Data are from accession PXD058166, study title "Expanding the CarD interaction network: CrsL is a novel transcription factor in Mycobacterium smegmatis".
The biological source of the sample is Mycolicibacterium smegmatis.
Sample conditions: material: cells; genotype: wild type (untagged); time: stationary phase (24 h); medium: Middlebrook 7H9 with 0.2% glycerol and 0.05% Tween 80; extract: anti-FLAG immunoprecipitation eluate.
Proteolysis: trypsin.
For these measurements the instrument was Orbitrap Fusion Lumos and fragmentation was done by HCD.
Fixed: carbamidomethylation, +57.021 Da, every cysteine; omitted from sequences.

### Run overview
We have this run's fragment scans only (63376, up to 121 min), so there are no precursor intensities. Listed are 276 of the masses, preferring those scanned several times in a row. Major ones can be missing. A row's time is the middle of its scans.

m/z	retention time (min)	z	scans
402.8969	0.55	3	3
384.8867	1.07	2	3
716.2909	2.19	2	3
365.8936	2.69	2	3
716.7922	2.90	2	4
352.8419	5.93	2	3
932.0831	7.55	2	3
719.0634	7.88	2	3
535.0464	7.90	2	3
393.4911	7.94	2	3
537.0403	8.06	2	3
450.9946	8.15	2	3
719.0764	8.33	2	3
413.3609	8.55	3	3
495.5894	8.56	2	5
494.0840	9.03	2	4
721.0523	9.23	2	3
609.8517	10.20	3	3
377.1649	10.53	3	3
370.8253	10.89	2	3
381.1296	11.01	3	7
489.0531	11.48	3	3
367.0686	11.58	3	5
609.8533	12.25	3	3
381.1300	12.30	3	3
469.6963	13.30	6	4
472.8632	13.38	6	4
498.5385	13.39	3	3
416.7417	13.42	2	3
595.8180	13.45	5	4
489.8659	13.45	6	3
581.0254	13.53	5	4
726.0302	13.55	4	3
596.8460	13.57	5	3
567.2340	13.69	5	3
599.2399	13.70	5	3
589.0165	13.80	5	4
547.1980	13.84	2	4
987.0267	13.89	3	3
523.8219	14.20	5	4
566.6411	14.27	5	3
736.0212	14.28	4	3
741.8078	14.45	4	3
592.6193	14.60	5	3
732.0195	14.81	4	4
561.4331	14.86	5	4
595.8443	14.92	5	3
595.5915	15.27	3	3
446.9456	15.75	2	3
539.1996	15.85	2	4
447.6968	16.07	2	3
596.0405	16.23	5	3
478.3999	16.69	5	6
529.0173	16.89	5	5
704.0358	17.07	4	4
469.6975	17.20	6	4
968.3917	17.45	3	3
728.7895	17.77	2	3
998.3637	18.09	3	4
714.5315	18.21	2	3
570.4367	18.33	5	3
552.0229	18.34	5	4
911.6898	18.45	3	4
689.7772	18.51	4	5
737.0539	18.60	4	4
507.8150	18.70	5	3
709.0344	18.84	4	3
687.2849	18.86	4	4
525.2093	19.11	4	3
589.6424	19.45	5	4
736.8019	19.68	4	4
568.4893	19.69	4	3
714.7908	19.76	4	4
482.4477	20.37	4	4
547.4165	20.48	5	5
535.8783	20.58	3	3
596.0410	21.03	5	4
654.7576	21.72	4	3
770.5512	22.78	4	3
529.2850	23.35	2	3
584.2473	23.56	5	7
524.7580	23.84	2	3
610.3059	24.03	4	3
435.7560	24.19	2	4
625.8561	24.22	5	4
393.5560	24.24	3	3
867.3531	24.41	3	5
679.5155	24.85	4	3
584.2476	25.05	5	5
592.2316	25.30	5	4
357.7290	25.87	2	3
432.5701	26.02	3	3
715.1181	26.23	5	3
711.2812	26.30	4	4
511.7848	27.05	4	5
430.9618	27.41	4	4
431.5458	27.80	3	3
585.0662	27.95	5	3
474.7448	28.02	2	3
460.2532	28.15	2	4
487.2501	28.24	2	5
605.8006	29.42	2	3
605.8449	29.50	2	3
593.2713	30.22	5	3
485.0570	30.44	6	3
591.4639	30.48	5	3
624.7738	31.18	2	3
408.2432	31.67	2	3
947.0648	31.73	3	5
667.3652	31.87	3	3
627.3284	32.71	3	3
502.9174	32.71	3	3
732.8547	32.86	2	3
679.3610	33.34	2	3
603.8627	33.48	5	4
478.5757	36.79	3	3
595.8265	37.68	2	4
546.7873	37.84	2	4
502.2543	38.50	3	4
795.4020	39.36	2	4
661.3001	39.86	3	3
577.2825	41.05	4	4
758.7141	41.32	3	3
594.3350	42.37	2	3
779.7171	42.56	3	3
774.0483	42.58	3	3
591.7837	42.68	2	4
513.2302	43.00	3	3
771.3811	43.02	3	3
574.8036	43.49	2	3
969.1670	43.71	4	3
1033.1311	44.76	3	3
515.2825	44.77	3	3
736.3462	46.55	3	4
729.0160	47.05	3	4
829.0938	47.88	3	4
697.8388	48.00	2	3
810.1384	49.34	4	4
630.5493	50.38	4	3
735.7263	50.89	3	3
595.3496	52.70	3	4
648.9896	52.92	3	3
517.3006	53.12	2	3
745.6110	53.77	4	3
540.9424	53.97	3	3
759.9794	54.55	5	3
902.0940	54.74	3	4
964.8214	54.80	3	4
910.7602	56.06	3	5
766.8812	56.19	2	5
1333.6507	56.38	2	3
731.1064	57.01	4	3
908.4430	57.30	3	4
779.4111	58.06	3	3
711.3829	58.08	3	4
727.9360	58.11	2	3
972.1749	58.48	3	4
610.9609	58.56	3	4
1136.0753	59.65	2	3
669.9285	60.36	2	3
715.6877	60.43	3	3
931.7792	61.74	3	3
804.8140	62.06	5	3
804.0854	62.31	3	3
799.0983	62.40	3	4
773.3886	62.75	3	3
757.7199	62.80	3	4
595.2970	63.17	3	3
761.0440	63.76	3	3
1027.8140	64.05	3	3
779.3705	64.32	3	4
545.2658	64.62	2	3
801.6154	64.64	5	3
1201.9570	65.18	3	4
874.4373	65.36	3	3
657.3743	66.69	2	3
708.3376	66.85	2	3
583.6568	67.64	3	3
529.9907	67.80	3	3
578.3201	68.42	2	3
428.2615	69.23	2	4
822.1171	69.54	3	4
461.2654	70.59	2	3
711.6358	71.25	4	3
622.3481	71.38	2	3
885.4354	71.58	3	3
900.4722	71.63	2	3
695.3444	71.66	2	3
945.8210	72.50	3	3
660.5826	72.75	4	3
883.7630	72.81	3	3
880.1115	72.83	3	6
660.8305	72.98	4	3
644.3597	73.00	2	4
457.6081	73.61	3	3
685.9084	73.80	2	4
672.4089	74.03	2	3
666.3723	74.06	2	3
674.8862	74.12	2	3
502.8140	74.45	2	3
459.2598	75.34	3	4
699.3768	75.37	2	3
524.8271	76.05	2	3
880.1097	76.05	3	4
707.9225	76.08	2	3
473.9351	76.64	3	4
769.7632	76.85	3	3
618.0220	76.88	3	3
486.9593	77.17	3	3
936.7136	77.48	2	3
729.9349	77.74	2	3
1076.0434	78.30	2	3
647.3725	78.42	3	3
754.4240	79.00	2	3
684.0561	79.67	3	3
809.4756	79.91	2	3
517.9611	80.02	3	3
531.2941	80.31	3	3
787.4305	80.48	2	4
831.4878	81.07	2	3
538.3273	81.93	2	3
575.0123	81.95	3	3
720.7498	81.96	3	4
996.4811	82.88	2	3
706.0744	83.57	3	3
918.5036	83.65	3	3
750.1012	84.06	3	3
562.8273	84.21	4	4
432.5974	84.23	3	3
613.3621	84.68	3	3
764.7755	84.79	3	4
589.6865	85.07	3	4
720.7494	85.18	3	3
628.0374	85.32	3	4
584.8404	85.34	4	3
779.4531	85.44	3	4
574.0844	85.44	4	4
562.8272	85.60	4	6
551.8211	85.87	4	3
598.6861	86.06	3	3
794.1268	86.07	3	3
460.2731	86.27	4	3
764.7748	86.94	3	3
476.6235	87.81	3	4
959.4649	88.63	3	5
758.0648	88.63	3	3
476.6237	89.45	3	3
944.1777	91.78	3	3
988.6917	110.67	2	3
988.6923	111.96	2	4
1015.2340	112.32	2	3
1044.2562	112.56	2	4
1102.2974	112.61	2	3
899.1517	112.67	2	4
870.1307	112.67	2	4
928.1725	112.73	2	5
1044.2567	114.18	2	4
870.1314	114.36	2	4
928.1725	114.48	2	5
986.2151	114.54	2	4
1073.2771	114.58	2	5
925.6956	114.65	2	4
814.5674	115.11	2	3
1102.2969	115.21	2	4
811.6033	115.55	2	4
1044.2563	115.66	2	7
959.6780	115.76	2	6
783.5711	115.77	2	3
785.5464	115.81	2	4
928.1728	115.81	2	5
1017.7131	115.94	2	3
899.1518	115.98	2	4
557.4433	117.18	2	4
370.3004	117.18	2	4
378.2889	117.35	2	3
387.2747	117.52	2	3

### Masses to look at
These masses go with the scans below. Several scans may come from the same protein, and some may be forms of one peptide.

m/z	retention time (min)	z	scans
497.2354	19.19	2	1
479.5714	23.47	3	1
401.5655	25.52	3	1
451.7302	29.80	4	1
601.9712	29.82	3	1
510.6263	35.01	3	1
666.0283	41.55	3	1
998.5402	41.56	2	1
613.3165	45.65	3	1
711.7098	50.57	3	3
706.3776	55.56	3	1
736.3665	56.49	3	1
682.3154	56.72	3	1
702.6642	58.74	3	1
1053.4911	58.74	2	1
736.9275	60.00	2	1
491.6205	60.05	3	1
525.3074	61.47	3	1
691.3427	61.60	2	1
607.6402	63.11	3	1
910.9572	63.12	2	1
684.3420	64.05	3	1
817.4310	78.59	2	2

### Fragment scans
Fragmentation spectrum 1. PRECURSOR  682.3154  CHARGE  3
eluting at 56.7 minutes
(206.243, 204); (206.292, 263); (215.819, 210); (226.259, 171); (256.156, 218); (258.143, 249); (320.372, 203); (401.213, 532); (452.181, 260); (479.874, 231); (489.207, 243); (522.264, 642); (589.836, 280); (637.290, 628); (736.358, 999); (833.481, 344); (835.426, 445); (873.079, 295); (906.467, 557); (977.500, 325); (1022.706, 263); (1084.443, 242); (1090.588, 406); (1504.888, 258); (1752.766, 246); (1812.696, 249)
Candidates:
  SAVACDYETAAAVVDFAER - 90%
Ion assignments: 522.264 (y4), 637.290 (y5), 736.358 (y6), 835.426 (y7), 906.467 (y8), 977.500 (y9), 258.143 (b3), 489.207 (b5)

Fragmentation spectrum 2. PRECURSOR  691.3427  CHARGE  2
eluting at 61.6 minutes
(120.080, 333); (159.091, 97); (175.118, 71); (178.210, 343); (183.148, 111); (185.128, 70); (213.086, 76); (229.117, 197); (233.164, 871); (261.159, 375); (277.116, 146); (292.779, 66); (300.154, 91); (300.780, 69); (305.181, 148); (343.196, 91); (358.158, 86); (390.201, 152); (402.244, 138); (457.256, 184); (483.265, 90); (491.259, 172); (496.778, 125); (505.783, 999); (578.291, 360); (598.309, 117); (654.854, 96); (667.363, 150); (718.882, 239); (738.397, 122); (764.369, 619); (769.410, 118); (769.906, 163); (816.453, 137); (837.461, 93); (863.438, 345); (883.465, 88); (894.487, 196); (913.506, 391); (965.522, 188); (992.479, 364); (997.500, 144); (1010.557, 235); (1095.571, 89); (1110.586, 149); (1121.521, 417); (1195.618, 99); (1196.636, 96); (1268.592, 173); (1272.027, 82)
Candidates:
  LFEEVWSWGTK - 99%
Ion assignments: 305.181 (y3), 491.259 (y4), 578.291 (y5), 764.369 (y6), 863.438 (y7), 992.479 (y8), 1121.521 (y9), 1268.592 (y10), 261.159 (b2), 390.201 (b3), 233.164 (a2), 277.116 (internal FE), 358.158 (internal EEV), 120.080 (immonium F), 159.091 (immonium W)
Likely also present: LDANADRLAGLLTGALTEAGVAHQVQR/4 at m/z 690.87, with 175.118 (y1), 229.117 (b2), 300.154 (b3), 402.244 (y3), 667.363 (y5), 738.397 (y6), 837.461 (y7), 894.487 (y8), 965.522 (y9), 997.500 (b10), 1110.586 (b11), 1195.618 (y11)

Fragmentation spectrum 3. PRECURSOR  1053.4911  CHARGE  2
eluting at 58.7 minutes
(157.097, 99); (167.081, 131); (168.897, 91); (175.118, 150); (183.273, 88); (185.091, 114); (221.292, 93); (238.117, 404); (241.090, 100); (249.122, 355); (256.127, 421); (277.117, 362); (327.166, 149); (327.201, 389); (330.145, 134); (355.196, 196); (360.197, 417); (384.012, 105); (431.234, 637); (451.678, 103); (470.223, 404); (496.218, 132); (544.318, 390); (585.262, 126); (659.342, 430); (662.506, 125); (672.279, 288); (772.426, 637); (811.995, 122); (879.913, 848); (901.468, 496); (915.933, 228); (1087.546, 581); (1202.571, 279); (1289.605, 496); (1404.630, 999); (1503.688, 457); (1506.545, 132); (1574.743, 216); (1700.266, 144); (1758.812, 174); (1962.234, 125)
Candidates:
  EFAPSAVDSDWELDIAGQR - 99%
Ion assignments: 175.118 (y1), 360.197 (y3), 431.234 (y4), 544.318 (y5), 659.342 (y6), 772.426 (y7), 901.468 (y8), 1087.546 (y9), 1202.571 (y10), 1289.605 (y11), 1404.630 (y12), 1503.688 (y13), 1574.743 (y14), 1758.812 (y16), 879.913 (y16^2), 277.117 (b2), 330.145 (b3-18), 585.262 (b6-18), 249.122 (a2), 157.097 (internal PS-28), 167.081 (internal PS-18), 185.091 (internal PS), 238.117 (internal APS-18), 256.127 (internal APS), 327.166 (internal APSA), 355.196 (internal PSAV), 470.223 (internal PSAVD)

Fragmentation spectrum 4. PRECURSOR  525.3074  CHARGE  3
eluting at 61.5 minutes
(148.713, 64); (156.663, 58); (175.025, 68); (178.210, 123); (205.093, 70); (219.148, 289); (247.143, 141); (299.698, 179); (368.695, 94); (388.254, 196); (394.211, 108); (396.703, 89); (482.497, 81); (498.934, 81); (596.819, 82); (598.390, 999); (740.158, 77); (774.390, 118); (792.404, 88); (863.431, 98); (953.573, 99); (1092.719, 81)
Candidates:
  FVFVGAGGGALPLLQK - 90%
Ion assignments: 388.254 (y3), 598.390 (y5), 299.698 (y5^2), 953.573 (y10), 247.143 (b2), 394.211 (b3), 792.404 (b9), 863.431 (b10), 774.390 (b9-18), 219.148 (a2)

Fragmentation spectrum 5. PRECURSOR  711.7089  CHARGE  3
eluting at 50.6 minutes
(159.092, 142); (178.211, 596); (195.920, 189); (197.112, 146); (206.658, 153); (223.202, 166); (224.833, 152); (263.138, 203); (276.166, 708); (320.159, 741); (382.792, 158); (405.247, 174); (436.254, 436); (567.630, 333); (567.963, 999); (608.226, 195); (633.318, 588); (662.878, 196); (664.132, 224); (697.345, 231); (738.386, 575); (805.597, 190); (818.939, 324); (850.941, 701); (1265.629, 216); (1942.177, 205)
Candidates:
  VYGLPPLGAPPM[+15.9949]SVPHLDTR - 90%
Ion assignments: 276.166 (y2), 738.386 (y6), 1265.629 (y11), 633.318 (y11^2), 697.345 (y13^2), 850.941 (y16^2), 263.138 (b2), 320.159 (b3), 818.939 (y16-64^2), 436.254 (internal PPLGA)

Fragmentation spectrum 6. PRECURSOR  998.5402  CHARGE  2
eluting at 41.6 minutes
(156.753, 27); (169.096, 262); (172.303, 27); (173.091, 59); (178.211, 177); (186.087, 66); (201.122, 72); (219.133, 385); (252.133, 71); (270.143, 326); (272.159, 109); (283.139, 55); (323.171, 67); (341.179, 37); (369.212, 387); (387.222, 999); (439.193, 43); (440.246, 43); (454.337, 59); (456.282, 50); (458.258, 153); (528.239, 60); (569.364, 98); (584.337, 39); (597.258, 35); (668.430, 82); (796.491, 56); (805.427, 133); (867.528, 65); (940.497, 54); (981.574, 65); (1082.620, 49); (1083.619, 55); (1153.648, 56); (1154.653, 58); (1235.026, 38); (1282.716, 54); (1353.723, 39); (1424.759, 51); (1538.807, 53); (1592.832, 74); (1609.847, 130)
Candidates:
  VLKLDVQANTAEAANAPATV - 99%
Ion assignments: 219.133 (y2), 387.222 (y4), 458.258 (y5), 454.337 (b4), 569.364 (b5), 668.430 (b6), 796.491 (b7), 867.528 (b8), 981.574 (b9), 1082.620 (b10), 1153.648 (b11), 1353.723 (b13), 1424.759 (b14), 1538.807 (b15), 1609.847 (b16), 805.427 (b16^2), 201.122 (y2-18), 272.159 (y3-18), 369.212 (y4-18), 440.246 (y5-18), 940.497 (y19-17^2), 1592.832 (b16-17), 169.096 (internal AP), 173.091 (internal TA), 186.087 (internal AN), 252.133 (internal PAT-18), 270.143 (internal PAT), 283.139 (internal NAP), 341.179 (internal APAT), 456.282 (internal KLDV), 1083.619 (b10 13C), 1154.653 (b11 13C)

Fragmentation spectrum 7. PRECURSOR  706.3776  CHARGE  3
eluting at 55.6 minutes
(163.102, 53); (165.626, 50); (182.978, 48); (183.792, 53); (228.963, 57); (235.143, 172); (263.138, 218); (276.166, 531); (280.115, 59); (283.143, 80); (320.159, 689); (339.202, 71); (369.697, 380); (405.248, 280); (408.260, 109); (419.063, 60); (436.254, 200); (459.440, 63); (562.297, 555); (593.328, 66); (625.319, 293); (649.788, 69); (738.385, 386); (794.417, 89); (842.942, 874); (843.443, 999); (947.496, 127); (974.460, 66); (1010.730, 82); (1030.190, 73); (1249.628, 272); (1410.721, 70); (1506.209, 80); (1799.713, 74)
Compared with scan 5, the neutral mass is about 15.99 Da lighter. Recurring here: that scan's b2, b3, y2 and y6. Moved by the same mass, divided by the ion's charge: scan 5's y11 to 1249.628, y11^2 to 625.319, y16^2 to 842.942.
Candidates:
  VYGLPPLGAPPMSVPHLDTR - 90%
Ion assignments: 276.166 (y2), 738.385 (y6), 369.697 (y6^2), 1249.628 (y11), 625.319 (y11^2), 794.417 (y15^2), 842.942 (y16^2), 263.138 (b2), 320.159 (b3), 235.143 (a2), 339.202 (internal PLGA), 436.254 (internal PPLGA), 843.443 (y16^2 13C)

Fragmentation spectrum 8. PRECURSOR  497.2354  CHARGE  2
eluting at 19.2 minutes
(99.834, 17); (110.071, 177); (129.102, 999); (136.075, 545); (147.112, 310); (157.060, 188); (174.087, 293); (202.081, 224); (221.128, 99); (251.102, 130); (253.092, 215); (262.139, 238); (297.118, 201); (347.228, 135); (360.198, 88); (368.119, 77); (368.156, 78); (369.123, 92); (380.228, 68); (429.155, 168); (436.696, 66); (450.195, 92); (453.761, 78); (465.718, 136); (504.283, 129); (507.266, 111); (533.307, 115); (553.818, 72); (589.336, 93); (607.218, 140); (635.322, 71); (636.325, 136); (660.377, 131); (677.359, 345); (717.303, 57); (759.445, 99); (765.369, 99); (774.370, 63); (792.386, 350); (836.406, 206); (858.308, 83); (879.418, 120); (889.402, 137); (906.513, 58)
Candidates:
  NSDGSWTVK - 99%
Ion assignments: 147.112 (y1), 347.228 (y3), 533.307 (y4), 677.359 (y6), 792.386 (y7), 879.418 (y8), 202.081 (b2), 129.102 (y1-18), 774.370 (y7-18), 174.087 (a2)

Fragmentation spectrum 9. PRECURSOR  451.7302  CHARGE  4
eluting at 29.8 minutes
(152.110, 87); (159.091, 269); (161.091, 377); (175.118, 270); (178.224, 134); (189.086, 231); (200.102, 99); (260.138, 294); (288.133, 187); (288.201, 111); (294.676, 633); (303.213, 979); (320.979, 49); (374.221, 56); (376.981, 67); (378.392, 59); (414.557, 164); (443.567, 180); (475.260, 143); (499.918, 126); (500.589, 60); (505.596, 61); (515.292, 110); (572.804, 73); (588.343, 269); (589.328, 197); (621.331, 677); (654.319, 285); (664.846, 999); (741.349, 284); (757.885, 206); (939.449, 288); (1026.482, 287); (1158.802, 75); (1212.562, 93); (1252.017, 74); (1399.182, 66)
Candidates:
  TSTWSPDRLGDLGDKR - 99%
Ion assignments: 175.118 (y1), 303.213 (y2), 152.110 (y2^2), 475.260 (y4), 159.091 (y4^3), 588.343 (y5), 294.676 (y5^2), 515.292 (y9^2), 572.804 (y10^2), 621.331 (y11^2), 414.557 (y11^3), 664.846 (y12^2), 443.567 (y12^3), 757.885 (y13^2), 505.596 (y13^3), 189.086 (b2), 161.091 (a2), 260.138 (internal TW-28), 288.133 (internal TW), 654.319 (internal PDRLGD)

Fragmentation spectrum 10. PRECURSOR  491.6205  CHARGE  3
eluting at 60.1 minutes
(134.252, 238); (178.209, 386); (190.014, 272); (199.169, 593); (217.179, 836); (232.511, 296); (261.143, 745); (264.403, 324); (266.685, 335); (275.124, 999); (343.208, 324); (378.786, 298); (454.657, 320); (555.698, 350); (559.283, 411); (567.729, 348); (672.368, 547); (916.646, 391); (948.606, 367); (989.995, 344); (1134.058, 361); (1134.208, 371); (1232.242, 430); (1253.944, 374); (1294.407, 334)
Candidates:
  YLIGQLLLSEPAR - 90%
Ion assignments: 343.208 (y3), 559.283 (y5), 672.368 (y6)

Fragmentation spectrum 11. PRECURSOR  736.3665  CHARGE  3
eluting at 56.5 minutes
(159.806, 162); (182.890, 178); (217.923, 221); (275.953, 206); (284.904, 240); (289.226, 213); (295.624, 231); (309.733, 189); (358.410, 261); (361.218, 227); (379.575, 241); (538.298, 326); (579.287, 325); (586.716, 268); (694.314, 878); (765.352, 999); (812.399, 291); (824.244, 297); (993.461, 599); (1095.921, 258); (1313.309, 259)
Candidates:
  AAEVGGTTTVVEVDLADMSSVR - 60%
  something unlisted - 40%
Ion assignments: 361.218 (y3), 579.287 (y5), 694.314 (y6), 765.352 (y7), 993.461 (y9)

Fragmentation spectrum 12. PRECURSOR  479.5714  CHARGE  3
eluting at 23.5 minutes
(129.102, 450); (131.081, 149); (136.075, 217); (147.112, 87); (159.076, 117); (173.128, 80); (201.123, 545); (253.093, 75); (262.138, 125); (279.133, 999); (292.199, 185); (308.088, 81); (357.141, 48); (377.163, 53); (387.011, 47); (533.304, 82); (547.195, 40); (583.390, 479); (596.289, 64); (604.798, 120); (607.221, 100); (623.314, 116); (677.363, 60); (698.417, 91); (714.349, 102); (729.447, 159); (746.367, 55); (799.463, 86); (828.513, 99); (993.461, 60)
Against scan 8, the neutral mass is about 443.24 Da heavier. Recurring here: scan 8's y1, y4 and y6.
Candidates:
  DLSKNSDGSWTVK - 90%
Ion assignments: 147.112 (y1), 533.304 (y4), 677.363 (y6), 993.461 (y9), 604.798 (y11^2), 129.102 (y1-18), 596.289 (y11-17^2), 201.123 (a2)

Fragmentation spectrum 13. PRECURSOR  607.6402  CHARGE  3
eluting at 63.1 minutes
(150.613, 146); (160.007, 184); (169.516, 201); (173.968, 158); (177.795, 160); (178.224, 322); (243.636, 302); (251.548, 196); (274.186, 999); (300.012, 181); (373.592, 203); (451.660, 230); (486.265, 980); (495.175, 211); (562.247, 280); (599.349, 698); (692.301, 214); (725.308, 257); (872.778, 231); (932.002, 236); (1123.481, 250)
Candidates:
  [-17.0265]-QFWAHAVENGVLPDVR - 90%
Ion assignments: 274.186 (y2), 486.265 (y4), 243.636 (y4^2), 599.349 (y5), 1123.481 (b10), 562.247 (b10^2)

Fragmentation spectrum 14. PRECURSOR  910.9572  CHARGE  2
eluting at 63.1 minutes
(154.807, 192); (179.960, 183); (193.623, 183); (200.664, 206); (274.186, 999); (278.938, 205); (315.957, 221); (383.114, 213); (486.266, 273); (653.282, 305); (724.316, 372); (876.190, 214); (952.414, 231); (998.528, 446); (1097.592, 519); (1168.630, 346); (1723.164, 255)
Candidates:
  [-17.0265]-QFWAHAVENGVLPDVR - 90%
Ion assignments: 274.186 (y2), 486.266 (y4), 998.528 (y9), 1097.592 (y10), 1168.630 (y11), 653.282 (b5), 724.316 (b6)

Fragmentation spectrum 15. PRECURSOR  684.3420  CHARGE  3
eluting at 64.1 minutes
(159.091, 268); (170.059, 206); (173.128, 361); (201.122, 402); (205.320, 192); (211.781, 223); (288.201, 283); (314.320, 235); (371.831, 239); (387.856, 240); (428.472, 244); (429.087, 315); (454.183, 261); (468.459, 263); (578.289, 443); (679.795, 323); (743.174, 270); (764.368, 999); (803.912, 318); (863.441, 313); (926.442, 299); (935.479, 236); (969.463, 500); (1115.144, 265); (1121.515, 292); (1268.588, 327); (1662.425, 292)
Against scan 2, this peptide measures about 669.33 Da heavier. Recurring here: scan 2's y5, y6, y7, y9 and y10.
Candidates:
  LSDEPKLFEEVWSWGTK - 99%
Ion assignments: 578.289 (y5), 764.368 (y6), 863.441 (y7), 1121.515 (y9), 1268.588 (y10), 803.912 (y13^2), 969.463 (y16^2), 201.122 (b2), 173.128 (a2), 159.091 (immonium W)

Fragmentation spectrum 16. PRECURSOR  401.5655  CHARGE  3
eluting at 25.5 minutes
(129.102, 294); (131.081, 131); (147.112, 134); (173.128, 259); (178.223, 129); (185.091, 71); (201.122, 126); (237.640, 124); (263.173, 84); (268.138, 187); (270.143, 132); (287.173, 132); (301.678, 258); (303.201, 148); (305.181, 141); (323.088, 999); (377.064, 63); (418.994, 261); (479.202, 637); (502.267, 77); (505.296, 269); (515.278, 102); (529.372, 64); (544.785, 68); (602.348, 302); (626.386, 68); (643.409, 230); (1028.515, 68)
Candidates:
  LKEMVPSLGTK - 99%
Ion assignments: 147.112 (y1), 305.181 (y3), 505.296 (y5), 602.348 (y6), 301.678 (y6^2), 502.267 (b4), 129.102 (y1-18), 287.173 (y3-18), 201.122 (y4-17^2)

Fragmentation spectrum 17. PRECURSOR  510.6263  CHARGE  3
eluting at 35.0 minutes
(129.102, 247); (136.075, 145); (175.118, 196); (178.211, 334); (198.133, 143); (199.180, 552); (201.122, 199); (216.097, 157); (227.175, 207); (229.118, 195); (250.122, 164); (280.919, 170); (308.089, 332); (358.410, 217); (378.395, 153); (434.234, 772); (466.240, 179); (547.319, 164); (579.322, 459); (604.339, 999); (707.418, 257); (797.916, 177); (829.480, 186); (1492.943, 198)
Candidates:
  IIVTGATNGVGLGTTR - 90%
Ion assignments: 175.118 (y1), 434.234 (y4), 547.319 (y5), 604.339 (y6), 227.175 (b2), 199.180 (a2), 201.122 (internal VT), 216.097 (internal TN)

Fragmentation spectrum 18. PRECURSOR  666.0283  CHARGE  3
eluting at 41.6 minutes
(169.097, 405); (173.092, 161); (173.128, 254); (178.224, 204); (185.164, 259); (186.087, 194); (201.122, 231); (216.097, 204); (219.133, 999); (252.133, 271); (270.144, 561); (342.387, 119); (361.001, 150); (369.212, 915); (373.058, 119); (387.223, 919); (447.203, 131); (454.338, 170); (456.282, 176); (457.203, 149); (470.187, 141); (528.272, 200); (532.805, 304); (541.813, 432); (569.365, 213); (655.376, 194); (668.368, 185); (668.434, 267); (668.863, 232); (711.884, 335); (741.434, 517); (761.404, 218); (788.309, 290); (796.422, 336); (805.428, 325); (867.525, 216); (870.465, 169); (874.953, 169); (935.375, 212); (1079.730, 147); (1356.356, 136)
The same neutral mass as scan 6, in a different charge state and at about the same time. Shared peaks include scan 6's b4, b5, b6, b8, b16^2, y2 and y4.
Candidates:
  VLKLDVQANTAEAANAPATV - 90%
Ion assignments: 219.133 (y2), 387.223 (y4), 454.338 (b4), 569.365 (b5), 668.434 (b6), 867.525 (b8), 541.813 (b10^2), 805.428 (b16^2), 201.122 (y2-18), 369.212 (y4-18), 532.805 (b10-18^2), 668.368 (b13-18^2), 668.863 (b13-17^2), 761.404 (b15-17^2), 796.422 (b16-18^2), 185.164 (a2), 169.097 (internal AP), 173.092 (internal TA), 186.087 (internal AN), 216.097 (internal NT), 252.133 (internal PAT-18), 270.144 (internal PAT), 456.282 (internal KLDV)

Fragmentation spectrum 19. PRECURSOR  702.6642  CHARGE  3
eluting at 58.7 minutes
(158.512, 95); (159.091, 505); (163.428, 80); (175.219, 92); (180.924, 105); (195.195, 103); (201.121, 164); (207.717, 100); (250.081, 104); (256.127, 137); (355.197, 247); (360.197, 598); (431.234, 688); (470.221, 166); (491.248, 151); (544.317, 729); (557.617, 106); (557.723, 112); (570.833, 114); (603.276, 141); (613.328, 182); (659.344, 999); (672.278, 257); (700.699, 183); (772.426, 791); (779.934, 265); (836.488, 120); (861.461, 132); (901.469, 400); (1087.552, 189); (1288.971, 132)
Same neutral mass as scan 3, at another charge and at about the same time. The peaks in common include scan 3's y3, y4, y5, y6, y7, y8 and y9.
Candidates:
  EFAPSAVDSDWELDIAGQR - 90%
Ion assignments: 360.197 (y3), 431.234 (y4), 544.317 (y5), 659.344 (y6), 772.426 (y7), 901.469 (y8), 1087.552 (y9), 603.276 (b6), 256.127 (internal APS), 355.197 (internal PSAV), 470.221 (internal PSAVD), 159.091 (immonium W)

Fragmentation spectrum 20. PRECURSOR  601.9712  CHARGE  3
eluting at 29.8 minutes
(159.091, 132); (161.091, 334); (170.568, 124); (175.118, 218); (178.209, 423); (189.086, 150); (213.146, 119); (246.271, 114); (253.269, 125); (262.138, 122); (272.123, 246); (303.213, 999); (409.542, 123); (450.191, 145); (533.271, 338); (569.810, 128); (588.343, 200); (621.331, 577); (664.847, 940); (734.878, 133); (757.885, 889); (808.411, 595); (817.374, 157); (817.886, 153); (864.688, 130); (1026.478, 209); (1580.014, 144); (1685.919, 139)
The same neutral mass as scan 9, at another charge and at about the same time. The peaks in common include scan 9's b2, y1, y2, y5, y11^2, y12^2 and y13^2.
Candidates:
  TSTWSPDRLGDLGDKR - 90%
Ion assignments: 175.118 (y1), 303.213 (y2), 588.343 (y5), 621.331 (y11^2), 664.847 (y12^2), 757.885 (y13^2), 808.411 (y14^2), 189.086 (b2), 272.123 (b3-18), 161.091 (a2), 262.138 (a3), 159.091 (immonium W)

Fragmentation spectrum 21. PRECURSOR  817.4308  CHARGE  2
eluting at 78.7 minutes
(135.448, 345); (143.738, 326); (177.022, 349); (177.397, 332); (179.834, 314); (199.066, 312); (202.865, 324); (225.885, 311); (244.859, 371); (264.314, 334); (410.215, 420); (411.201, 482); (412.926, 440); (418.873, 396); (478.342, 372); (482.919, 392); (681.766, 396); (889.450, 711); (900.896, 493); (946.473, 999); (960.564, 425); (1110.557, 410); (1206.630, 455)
Candidates:
  QWLLFGPFAGWSPK - 60%
  something unlisted - 40%
Ion assignments: 889.450 (y8), 946.473 (y9), 1206.630 (y11), 410.215 (b3-18), 411.201 (b3-17)

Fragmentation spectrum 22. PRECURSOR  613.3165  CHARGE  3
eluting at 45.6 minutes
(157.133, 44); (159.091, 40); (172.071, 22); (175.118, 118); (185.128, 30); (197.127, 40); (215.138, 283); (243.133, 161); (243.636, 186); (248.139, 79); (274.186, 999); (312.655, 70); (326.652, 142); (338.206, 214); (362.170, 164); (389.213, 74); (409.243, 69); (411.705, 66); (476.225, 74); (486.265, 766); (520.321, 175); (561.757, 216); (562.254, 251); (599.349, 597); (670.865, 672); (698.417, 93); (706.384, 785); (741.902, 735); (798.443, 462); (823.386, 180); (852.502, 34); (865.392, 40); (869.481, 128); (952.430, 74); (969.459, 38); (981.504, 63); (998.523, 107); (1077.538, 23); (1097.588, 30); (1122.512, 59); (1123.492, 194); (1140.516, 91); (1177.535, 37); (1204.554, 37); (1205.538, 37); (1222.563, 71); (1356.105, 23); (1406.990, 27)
Against scan 14, the neutral mass is about 17.03 Da heavier. The peaks in common include scan 14's y2, y4, y9 and y10.
Candidates:
  QFWAHAVENGVLPDVR - 99%
Ion assignments: 175.118 (y1), 274.186 (y2), 389.213 (y3), 486.265 (y4), 243.636 (y4^2), 599.349 (y5), 698.417 (y6), 869.481 (y8), 998.523 (y9), 1097.588 (y10), 969.459 (b8), 1140.516 (b10), 981.504 (y9-17), 326.652 (b5-18^2), 362.170 (b6-18^2), 823.386 (b7-17), 411.705 (b7-18^2), 952.430 (b8-17), 476.225 (b8-18^2), 1122.512 (b10-18), 1123.492 (b10-17), 561.757 (b10-18^2), 562.254 (b10-17^2), 1222.563 (b11-17), 248.139 (a2), 172.071 (internal NG), 159.091 (immonium W)

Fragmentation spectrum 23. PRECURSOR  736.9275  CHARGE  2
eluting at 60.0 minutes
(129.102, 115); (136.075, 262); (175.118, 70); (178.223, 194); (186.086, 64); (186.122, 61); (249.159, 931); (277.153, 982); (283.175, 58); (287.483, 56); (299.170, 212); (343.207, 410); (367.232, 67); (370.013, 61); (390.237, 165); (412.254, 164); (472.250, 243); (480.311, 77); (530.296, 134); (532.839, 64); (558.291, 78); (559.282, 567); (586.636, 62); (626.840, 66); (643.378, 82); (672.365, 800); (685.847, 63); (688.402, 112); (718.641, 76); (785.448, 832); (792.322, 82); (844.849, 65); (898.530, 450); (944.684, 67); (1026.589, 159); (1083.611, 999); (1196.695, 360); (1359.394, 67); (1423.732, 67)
The same neutral mass as scan 10, at another charge and at about the same time. The peaks in common include that scan's y3, y5 and y6.
Candidates:
  YLIGQLLLSEPAR - 99%
Ion assignments: 175.118 (y1), 343.207 (y3), 472.250 (y4), 559.282 (y5), 672.365 (y6), 785.448 (y7), 898.530 (y8), 1026.589 (y9), 1083.611 (y10), 1196.695 (y11), 277.153 (b2), 390.237 (b3), 688.402 (b6), 558.291 (b5-17), 249.159 (a2), 186.086 (internal GQ), 299.170 (internal IGQ), 412.254 (internal LIGQ), 136.075 (immonium Y)

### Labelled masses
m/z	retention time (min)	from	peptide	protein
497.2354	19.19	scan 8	NSDGSWTVK	mqo
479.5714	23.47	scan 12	DLSKNSDGSWTVK	mqo
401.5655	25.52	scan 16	LKEMVPSLGTK	mqo
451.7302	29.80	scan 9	TSTWSPDRLGDLGDKR	Short-chain dehydrogenase/reductase SDR (I7GB26)
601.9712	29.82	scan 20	TSTWSPDRLGDLGDKR	Short-chain dehydrogenase/reductase SDR (I7GB26)
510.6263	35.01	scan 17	IIVTGATNGVGLGTTR	Short-chain dehydrogenase/reductase SDR (I7GB26)
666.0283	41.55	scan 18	VLKLDVQANTAEAANAPATV	mqo
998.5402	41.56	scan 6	VLKLDVQANTAEAANAPATV	mqo
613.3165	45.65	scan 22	QFWAHAVENGVLPDVR	mqo
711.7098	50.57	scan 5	VYGLPPLGAPPM[+15.9949]SVPHLDTR	mqo
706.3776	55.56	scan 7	VYGLPPLGAPPMSVPHLDTR	mqo
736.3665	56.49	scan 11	AAEVGGTTTVVEVDLADMSSVR (uncertain)	Short-chain dehydrogenase/reductase SDR (I7GB26), if the peptide is right
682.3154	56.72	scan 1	SAVACDYETAAAVVDFAER	Short-chain dehydrogenase/reductase SDR (I7GB26)
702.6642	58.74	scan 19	EFAPSAVDSDWELDIAGQR	mqo
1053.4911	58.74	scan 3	EFAPSAVDSDWELDIAGQR	mqo
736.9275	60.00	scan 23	YLIGQLLLSEPAR	mqo
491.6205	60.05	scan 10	YLIGQLLLSEPAR	mqo
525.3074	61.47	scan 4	FVFVGAGGGALPLLQK	mqo
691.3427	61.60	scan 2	LFEEVWSWGTK	mqo
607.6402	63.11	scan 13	[-17.0265]-QFWAHAVENGVLPDVR	mqo
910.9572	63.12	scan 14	[-17.0265]-QFWAHAVENGVLPDVR	mqo
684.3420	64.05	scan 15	LSDEPKLFEEVWSWGTK	mqo
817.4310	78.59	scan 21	QWLLFGPFAGWSPK (uncertain)	mqo, if the peptide is right

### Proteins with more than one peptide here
- Scans 1, 9, 17 and 20: 3 peptides of Short-chain dehydrogenase/reductase SDR (MSMEI_6381, I7GB26). These scans cover residues 2-33 and 274-292 of its 300 residues. Scan 11 may belong here too.
- Scans 2, 3, 4, 5, 6, 7, 8, 10, 12, 13, 14, 15, 16, 18, 19, 22 and 23: 11 peptides of Probable malate:quinone oxidoreductase (mqo, A0QVL2). These scans cover residues 97-112, 214-226, 242-257, 291-310, 364-376, 382-400 and 463-510 of its 510 residues. Scan 21 may belong here too.